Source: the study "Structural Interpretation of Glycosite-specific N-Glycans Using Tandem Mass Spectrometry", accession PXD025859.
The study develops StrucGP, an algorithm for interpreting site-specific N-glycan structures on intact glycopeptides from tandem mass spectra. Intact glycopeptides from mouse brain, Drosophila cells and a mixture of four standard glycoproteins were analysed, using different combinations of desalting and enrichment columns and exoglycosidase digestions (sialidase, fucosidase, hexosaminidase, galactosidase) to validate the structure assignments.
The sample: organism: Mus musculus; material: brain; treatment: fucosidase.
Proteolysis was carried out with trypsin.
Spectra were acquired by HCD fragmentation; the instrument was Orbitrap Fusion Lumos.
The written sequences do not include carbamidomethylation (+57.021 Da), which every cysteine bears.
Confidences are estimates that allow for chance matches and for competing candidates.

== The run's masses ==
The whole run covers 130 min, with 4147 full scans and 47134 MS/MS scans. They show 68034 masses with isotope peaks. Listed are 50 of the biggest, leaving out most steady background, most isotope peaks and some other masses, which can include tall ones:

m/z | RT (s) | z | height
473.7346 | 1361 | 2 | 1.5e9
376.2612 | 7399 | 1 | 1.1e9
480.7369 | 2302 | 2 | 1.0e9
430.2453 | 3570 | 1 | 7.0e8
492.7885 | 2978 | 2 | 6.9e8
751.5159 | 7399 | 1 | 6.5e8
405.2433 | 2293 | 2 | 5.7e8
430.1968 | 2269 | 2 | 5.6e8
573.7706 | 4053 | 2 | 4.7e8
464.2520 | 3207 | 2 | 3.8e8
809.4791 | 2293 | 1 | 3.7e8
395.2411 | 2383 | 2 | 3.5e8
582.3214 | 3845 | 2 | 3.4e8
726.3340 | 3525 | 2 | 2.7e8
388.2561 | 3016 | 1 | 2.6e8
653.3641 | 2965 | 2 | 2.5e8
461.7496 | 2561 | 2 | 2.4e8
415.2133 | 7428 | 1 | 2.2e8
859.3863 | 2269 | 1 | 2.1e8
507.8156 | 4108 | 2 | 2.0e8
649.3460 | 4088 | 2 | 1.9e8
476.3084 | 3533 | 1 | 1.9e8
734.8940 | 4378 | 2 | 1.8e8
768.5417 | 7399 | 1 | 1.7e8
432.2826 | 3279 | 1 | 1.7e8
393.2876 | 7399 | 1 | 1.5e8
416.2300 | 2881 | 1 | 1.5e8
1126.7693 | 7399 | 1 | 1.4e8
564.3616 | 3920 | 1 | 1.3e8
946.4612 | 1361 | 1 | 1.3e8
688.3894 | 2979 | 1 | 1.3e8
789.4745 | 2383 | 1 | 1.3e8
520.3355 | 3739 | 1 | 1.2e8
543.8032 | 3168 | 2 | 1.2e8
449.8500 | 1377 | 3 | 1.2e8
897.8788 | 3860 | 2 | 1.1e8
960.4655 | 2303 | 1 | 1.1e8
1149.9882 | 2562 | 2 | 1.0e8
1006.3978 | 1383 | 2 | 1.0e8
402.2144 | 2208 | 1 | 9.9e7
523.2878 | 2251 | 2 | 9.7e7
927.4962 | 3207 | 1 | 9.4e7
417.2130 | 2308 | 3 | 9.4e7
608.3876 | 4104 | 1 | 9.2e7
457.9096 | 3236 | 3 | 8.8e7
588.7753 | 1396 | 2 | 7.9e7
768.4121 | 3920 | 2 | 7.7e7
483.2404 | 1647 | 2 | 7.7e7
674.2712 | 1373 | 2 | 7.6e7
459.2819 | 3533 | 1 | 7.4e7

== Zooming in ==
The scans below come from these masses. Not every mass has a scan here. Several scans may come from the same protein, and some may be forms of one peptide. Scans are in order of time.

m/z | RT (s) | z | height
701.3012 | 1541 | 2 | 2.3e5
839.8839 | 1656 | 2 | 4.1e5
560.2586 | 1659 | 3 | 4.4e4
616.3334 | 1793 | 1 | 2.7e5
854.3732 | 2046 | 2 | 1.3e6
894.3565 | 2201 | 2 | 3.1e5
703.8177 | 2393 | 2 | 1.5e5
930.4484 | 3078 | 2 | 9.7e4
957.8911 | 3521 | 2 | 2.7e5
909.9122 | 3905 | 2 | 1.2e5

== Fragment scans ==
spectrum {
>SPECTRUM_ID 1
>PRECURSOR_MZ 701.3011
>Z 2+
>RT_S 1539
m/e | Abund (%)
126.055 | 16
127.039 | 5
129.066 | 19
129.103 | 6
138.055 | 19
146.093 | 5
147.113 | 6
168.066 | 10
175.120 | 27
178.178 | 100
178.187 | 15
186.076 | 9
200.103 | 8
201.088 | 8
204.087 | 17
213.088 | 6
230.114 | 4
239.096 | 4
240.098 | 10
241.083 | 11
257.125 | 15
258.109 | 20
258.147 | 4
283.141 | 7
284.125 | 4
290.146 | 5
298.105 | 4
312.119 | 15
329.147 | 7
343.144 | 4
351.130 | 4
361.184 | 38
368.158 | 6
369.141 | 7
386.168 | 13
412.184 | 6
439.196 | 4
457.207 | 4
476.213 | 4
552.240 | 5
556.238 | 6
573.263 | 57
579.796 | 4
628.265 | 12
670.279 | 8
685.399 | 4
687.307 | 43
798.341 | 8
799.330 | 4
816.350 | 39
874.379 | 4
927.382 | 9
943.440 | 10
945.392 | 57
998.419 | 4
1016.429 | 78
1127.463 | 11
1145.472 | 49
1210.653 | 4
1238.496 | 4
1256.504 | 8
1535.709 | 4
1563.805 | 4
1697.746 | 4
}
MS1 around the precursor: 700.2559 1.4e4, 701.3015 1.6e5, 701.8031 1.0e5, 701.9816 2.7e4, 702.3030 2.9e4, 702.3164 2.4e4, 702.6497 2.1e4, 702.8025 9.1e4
Explained peaks:
ion	m/z
y1 +R	175.120
y2 +D	290.146
y3 +A	361.184
y4 +D	476.213
y5 +P	573.263
y6 +N	687.307
y7 +E	816.350
y8 +E	945.392
y9 +A	1016.429
y10 +E	1145.472
b2 +GA	129.066
b3 +Q	257.125
b4 +E	386.168
b5 +A	457.207
y5-NH3	556.238
y6-NH3	670.279
y7-H2O	798.341
y7-NH3	799.330
y8-H2O	927.382
y9-H2O	998.419
y10-H2O	1127.463
y11-NH3	1256.504
y11-H2O²⁺	628.265
b3-NH3	240.098
b4-H2O	368.158
b4-NH3	369.141
b5-H2O	439.196
AQ internal	200.103
EA internal	201.088
PD internal	213.088
QE-CO internal	230.114
QE internal	258.109
PDA internal	284.125
AQE internal	329.147
Possible identities:
#1 GAQEAEENPDADR [high, 99%]

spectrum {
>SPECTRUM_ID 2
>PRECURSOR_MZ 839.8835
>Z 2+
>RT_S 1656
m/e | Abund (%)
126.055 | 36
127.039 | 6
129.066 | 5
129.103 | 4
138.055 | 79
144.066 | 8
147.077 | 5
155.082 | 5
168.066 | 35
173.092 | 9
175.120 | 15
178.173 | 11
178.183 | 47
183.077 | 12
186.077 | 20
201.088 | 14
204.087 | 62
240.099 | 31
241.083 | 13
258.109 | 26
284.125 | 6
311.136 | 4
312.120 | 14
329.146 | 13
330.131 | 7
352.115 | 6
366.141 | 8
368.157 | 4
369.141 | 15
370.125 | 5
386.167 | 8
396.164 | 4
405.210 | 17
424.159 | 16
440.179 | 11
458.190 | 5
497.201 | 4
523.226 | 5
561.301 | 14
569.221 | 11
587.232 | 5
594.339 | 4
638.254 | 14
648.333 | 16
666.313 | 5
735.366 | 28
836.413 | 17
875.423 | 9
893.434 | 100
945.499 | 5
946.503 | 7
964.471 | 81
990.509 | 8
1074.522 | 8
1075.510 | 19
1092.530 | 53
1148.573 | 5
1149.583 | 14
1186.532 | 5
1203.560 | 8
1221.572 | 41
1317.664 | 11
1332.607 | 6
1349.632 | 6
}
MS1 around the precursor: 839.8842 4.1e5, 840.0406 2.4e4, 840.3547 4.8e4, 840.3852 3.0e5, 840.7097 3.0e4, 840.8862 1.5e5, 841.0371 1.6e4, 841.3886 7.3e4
Explained peaks:
ion	m/z
y1 +R	175.120
y3 +TE	405.210
y5 +GV	561.301
y6 +S	648.333
y7 +S	735.366
y8 +T	836.413
y9 +G	893.434
y10 +A	964.471
y11 +Q	1092.530
y12 +E	1221.572
y13 +Q	1349.632
b2 +EA	201.088
b3 +E	330.131
b4 +Q	458.190
b5 +E	587.232
y9-H2O	875.423
y11-H2O	1074.522
y11-NH3	1075.510
y12-H2O	1203.560
y13-NH3	1332.607
y13-H2O²⁺	666.313
b2-H2O	183.077
b3-H2O	312.120
b4-H2O	440.179
b5-H2O	569.221
a2	173.092
AG internal	129.066
EQ-H2O internal	240.099
EQ internal	258.109
AEQ-H2O internal	311.136
AEQ internal	329.146
QEQ-H2O internal	368.157
QEQ internal	386.167
Possible identities:
#1 EAEQEQAGTSSGVTER [high, 99%]

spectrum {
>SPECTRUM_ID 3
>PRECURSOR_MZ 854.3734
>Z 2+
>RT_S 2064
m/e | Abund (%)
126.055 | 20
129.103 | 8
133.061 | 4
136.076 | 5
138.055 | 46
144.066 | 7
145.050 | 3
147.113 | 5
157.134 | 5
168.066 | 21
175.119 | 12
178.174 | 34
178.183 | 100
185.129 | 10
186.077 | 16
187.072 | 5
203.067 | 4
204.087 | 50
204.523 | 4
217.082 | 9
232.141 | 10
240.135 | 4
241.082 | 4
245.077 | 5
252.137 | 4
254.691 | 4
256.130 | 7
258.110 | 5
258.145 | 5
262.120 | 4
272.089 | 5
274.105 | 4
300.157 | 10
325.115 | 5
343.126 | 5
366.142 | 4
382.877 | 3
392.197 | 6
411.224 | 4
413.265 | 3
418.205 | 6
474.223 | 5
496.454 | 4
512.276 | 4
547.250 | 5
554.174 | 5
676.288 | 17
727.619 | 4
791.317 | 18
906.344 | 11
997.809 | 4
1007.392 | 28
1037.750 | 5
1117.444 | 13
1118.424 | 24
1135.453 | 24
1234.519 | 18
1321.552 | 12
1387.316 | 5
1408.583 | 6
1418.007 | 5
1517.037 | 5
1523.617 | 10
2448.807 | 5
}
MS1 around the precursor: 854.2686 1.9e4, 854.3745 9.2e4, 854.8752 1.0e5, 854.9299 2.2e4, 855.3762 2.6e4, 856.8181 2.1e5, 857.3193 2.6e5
Explained peaks:
ion	m/z
y1 +R	175.119
y2 +G	232.141
y4 +GE	418.205
y5 +E	547.250
y6 +E	676.288
y7 +D	791.317
y8 +D	906.344
y9 +T	1007.392
y10 +Q	1135.453
y11 +V	1234.519
y12 +S	1321.552
y13 +S	1408.583
y14 +D	1523.617
b2 +IA	185.129
b3 +D	300.157
b5 +SS	474.223
y10-H2O	1117.444
y10-NH3	1118.424
a2	157.134
ADS internal	274.105
Possible identities:
#1 IADSSVQTDDEEGEGR [high, 99%]

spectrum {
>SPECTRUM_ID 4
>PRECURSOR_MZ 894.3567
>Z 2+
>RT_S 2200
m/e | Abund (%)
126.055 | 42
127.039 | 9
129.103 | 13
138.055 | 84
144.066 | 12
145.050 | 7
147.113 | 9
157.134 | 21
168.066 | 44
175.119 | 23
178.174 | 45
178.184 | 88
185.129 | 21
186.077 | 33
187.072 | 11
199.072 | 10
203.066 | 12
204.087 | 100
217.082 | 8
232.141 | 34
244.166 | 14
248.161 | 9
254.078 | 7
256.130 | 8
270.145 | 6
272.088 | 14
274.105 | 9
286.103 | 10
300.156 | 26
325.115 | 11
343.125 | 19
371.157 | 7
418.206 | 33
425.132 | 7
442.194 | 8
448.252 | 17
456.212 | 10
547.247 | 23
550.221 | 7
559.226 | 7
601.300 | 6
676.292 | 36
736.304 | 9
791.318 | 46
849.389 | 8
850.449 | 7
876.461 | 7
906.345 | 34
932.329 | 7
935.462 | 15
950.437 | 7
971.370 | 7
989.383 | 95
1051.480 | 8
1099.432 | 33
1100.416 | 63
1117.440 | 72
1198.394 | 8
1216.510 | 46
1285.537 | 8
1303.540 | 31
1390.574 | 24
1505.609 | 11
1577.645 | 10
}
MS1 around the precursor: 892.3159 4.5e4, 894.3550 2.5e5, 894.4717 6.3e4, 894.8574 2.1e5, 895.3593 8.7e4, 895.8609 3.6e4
Relative to scan 3, this peptide measures about 79.97 Da heavier. The peaks in common include that scan's b3, y1, y2, y4, y5, y6, y7 and y8.
Explained peaks:
ion	m/z
y1 +R	175.119
y2 +G	232.141
y4 +GE	418.206
y5 +E	547.247
y6 +E	676.292
y7 +D	791.318
y8 +D	906.345
b2 +IA	185.129
b3 +D	300.156
y9-H3PO4	989.383
y10-H3PO4	1117.440
y10-NH3	1198.394
y10-H3PO4²⁺	559.226
y11-H3PO4	1216.510
y12-H3PO4	1303.540
y13-H3PO4	1390.574
y14-H3PO4	1505.609
b5-H2O	456.212
a2	157.134
AD internal	187.072
DS internal	203.066
ADS internal	274.105
Possible identities:
#1 IADSSVQT[Phospho]DDEEGEGR [high, 99%]

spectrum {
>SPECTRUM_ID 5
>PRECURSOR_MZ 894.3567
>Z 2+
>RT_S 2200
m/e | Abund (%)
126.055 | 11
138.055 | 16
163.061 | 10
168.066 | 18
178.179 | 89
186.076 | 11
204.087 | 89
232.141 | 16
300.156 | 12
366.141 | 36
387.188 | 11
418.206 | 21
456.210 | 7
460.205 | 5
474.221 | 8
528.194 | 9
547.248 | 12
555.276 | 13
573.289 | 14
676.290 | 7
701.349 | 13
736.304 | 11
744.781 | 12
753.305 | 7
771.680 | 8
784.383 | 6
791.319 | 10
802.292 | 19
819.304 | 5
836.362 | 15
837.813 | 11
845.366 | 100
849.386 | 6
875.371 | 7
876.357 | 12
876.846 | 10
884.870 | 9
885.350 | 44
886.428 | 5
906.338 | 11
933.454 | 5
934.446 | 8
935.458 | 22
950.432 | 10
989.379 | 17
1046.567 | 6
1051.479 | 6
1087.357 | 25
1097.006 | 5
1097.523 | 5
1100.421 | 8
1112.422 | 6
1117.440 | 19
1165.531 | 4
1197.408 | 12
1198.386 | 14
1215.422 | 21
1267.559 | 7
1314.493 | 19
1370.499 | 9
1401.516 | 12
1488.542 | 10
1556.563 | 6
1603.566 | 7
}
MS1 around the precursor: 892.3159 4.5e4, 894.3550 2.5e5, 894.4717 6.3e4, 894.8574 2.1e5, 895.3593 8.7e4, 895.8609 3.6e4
Same precursor as scan 4 and at about the same time. Shared peaks include scan 4's b3, y2, y4, y5, y6, y7 and y8.
Explained peaks:
ion	m/z
y2 +GR	232.141
y4 +GE	418.206
y5 +E	547.248
y6 +E	676.290
y7 +D	791.319
y8 +D	906.338
y9 +T[Phospho]	1087.357
y10 +Q	1215.422
y11 +V	1314.493
y12 +S	1401.516
y13 +S	1488.542
y13²⁺	744.781
y14 +D	1603.566
y14²⁺	802.292
y15²⁺ +A	837.813
b3 +IAD	300.156
b4 +S	387.188
b5 +S	474.221
b6 +V	573.289
b7 +Q	701.349
b10 +T[Phospho]DD	1112.422
b12 +EE	1370.499
b14 +GE	1556.563
y9-H3PO4	989.379
y10-H3PO4	1117.440
y10-H2O	1197.408
y10-NH3	1198.386
y14-H3PO4²⁺	753.305
b5-H2O	456.210
b6-H2O	555.276
b8-H3PO4	784.383
precursor-H3PO4²⁺	845.366
precursor-H2O²⁺	885.350
Possible identities:
#1 IADSSVQT[Phospho]DDEEGEGR [fairly high, 95%]

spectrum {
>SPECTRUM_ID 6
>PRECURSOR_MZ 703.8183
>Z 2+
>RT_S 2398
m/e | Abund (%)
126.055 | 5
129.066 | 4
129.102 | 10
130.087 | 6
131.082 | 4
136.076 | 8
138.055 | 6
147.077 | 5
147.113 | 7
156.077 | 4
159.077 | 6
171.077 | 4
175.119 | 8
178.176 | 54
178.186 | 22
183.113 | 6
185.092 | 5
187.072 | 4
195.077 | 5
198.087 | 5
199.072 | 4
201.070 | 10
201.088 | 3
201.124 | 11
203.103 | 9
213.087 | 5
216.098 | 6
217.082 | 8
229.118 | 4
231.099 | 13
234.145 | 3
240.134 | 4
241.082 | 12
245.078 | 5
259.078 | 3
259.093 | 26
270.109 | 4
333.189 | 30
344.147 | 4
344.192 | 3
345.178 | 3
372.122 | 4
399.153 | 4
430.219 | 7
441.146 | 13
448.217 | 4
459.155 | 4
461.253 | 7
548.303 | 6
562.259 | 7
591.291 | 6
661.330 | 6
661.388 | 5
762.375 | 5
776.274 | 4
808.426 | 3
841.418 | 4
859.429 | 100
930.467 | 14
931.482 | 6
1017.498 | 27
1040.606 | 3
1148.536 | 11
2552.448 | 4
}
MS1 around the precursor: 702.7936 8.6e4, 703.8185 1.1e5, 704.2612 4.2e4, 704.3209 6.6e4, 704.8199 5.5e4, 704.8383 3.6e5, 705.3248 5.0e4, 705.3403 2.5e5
Explained peaks:
ion	m/z
y1 +R	175.119
y3 +GT	333.189
y4 +D	448.217
y5 +N	562.259
y6 +V	661.330
y7 +T	762.375
y8 +P	859.429
y8²⁺	430.219
y9 +A	930.467
y10 +S	1017.498
y11 +M	1148.536
b2 +EE	259.093
y8-H2O	841.418
b2-H2O	241.082
b3-H2O	372.122
b4-H2O	459.155
a2	231.099
SA-CO internal	131.082
SA internal	159.077
TV-H2O internal	183.113
TV internal	201.124
Possible identities:
#1 EEMSAPTVNDGTR [high, 99%]

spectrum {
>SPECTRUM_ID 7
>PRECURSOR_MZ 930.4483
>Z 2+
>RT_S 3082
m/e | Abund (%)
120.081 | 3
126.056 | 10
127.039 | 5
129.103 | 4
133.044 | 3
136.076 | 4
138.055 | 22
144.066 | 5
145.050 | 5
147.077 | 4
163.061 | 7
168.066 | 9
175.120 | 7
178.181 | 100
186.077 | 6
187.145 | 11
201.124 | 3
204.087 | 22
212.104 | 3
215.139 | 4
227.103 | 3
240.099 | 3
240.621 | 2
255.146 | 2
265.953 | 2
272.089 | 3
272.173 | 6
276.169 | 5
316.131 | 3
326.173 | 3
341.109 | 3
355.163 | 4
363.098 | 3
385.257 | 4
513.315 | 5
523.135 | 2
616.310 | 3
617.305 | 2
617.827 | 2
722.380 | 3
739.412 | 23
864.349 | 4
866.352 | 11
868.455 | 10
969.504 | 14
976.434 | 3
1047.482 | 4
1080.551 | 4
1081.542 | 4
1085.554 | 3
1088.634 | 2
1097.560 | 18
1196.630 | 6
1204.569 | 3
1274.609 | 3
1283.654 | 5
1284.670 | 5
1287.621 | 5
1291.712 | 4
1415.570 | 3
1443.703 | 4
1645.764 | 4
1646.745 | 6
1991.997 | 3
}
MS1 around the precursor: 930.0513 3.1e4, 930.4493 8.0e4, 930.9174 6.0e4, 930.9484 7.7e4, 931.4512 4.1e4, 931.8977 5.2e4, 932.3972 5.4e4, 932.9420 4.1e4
Explained peaks:
ion	m/z
y1 +R	175.120
y2 +P	272.173
y3 +L	385.257
y4 +Q	513.315
y6 +PE	739.412
y7 +E	868.455
y8 +T	969.504
y9 +Q	1097.560
y10 +V	1196.630
y11 +S	1283.654
y12 +C	1443.703
y14 +SD	1645.764
b2 +TI	215.139
y2-NH3	255.146
y6-NH3	722.380
a2	187.145
PEQ internal	355.163
SDC internal	363.098
imm C(cam)	133.044
Possible identities:
#1 TISDCSVQTEPEQLPR [high, 99%]

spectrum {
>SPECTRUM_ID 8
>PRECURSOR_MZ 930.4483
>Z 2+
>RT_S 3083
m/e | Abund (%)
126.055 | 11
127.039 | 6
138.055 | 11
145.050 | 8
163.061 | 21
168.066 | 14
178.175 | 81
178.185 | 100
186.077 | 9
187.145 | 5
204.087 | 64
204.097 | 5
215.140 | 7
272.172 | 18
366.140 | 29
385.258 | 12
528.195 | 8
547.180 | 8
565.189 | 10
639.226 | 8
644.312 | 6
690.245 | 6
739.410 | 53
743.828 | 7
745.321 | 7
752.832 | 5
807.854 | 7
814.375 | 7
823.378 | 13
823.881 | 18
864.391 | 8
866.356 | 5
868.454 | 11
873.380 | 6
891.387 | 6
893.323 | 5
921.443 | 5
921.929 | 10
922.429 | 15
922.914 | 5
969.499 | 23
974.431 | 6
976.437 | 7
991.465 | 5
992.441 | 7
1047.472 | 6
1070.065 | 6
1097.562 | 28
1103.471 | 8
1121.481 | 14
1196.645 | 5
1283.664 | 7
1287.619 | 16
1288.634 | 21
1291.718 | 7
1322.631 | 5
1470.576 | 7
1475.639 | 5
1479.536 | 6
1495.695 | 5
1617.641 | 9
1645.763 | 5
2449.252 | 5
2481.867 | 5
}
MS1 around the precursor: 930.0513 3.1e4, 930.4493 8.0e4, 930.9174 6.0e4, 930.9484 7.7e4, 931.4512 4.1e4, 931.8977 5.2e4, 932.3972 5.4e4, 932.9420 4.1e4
The same precursor as scan 7 and at about the same time. Recurring here: scan 7's y3, y6, y7, y8, y9, y10, y11 and y14.
Explained peaks:
ion	m/z
y2 +PR	272.172
y3 +L	385.258
y6 +PEQ	739.410
y7 +E	868.454
y8 +T	969.499
y9 +Q	1097.562
y10 +V	1196.645
y11 +S	1283.664
y14 +SDC	1645.763
y14²⁺	823.378
b2 +TI	215.140
b8	891.387
b9 +T	992.441
b10 +E	1121.481
b13 +PEQ	1475.639
y14-H2O²⁺	814.375
b7-H2O	745.321
b8-H2O	873.380
b9-H2O	974.431
b10-H2O	1103.471
a2	187.145
precursor-H2O²⁺	921.443
precursor-NH3²⁺	921.929
y14²⁺ isotope	823.881
precursor-NH3²⁺ isotope	922.429
Possible identities:
#1 TISDCSVQTEPEQLPR [high, 99%]

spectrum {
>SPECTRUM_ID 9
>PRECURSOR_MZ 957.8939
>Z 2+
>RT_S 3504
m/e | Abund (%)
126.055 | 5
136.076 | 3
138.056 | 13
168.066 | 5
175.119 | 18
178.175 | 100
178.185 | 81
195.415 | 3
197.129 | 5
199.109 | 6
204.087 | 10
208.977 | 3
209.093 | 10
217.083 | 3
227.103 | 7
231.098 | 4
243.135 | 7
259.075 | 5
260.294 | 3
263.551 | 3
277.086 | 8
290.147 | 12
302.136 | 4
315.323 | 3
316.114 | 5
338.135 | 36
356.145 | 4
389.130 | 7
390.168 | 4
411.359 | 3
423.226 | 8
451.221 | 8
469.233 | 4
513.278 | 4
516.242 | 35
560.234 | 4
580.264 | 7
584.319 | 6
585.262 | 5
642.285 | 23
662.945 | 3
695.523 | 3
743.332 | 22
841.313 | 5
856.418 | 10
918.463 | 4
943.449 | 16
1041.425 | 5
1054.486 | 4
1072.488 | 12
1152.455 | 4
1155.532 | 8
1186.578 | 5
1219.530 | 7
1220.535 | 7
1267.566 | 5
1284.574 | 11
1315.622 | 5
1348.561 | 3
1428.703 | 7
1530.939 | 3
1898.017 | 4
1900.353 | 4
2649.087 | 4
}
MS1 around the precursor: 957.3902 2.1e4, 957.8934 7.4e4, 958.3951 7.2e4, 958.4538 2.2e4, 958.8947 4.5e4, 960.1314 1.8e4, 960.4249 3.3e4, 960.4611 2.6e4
Explained peaks:
ion	m/z
y1 +R	175.119
y2 +D	290.147
y4 +PE	516.242
y7 +TGS[Phospho]	841.313
y9 +SL	1041.425
b2 +EP	227.103
b3 +E	356.145
b4 +L	469.233
y5-H3PO4	585.262
y6-H3PO4	642.285
y7-H3PO4	743.332
y8-H3PO4	856.418
y9-H3PO4	943.449
y10-H3PO4	1072.488
y10-H2O	1152.455
y11-H3PO4	1219.530
y12-H3PO4	1348.561
b2-H2O	209.093
b3-H2O	338.135
b4-H2O	451.221
b5-H2O	580.264
a2	199.109
LEM[Oxidation] internal	390.168
y11-H3PO4 isotope	1220.535
Possible identities:
#1 EPELEM[Oxidation]ESLTGS[Phospho]PEDR [high, 99%]

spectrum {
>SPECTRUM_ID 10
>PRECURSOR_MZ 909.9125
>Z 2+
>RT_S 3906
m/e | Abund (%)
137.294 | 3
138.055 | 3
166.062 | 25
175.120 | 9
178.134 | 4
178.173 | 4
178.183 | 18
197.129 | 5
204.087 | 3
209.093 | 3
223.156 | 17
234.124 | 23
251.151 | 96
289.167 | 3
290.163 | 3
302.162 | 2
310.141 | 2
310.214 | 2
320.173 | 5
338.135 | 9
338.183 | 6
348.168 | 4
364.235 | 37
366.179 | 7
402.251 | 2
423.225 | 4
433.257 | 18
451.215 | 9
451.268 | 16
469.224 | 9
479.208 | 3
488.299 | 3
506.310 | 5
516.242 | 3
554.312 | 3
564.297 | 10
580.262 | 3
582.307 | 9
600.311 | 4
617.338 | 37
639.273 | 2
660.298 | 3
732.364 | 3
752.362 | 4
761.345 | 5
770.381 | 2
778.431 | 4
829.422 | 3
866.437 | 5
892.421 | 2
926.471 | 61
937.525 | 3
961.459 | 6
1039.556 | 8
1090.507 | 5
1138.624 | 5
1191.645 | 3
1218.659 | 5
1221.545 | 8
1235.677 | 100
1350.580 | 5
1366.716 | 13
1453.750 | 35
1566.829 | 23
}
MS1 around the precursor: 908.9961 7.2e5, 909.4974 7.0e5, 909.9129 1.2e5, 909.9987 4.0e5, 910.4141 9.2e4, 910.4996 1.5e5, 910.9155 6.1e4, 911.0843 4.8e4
Relative to scan 9, this peptide measures about 95.96 Da lighter. Shared peaks include scan 9's b4, y1 and y4.
Explained peaks:
ion	m/z
y1 +R	175.120
y4 +PED	516.242
y6 +GS	660.298
y7 +T	761.345
y9 +SL	961.459
y10 +E	1090.507
y11 +M	1221.545
y12 +E	1350.580
b4	469.224
b2-H2O	209.093
b3-H2O	338.135
b4-H2O	451.215
b5-H2O	580.262
Possible identities:
#1 EPELEMESLTGSPEDR [fairly high, 90%]

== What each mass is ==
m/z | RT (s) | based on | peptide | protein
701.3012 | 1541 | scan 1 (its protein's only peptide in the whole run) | GAQEAEENPDADR | Nsrp1 (rests on one peptide)
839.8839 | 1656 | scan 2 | EAEQEQAGTSSGVTER | Usp11
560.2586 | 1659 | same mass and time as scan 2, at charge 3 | EAEQEQAGTSSGVTER | Usp11
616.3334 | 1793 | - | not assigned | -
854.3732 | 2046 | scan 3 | IADSSVQTDDEEGEGR | Bsn
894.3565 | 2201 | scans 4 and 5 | IADSSVQT[Phospho]DDEEGEGR | Bsn
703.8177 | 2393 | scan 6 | EEMSAPTVNDGTR | Usp11
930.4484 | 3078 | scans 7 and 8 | TISDCSVQTEPEQLPR | Bsn
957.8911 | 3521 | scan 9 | EPELEM[Oxidation]ESLTGS[Phospho]PEDR | Bsn
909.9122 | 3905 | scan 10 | EPELEMESLTGSPEDR | Bsn

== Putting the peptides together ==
- Scans 2 and 6: 2 peptides of Ubiquitin carboxyl-terminal hydrolase 11 (Usp11, Q99K46). These scans cover residues 624-652 of its 921 residues.
- Scans 3, 4, 5, 7, 8, 9 and 10: 3 peptides of Protein bassoon (Bsn, O88737). These scans cover residues 969-984, 2588-2603 and 2677-2692 of its 3942 residues.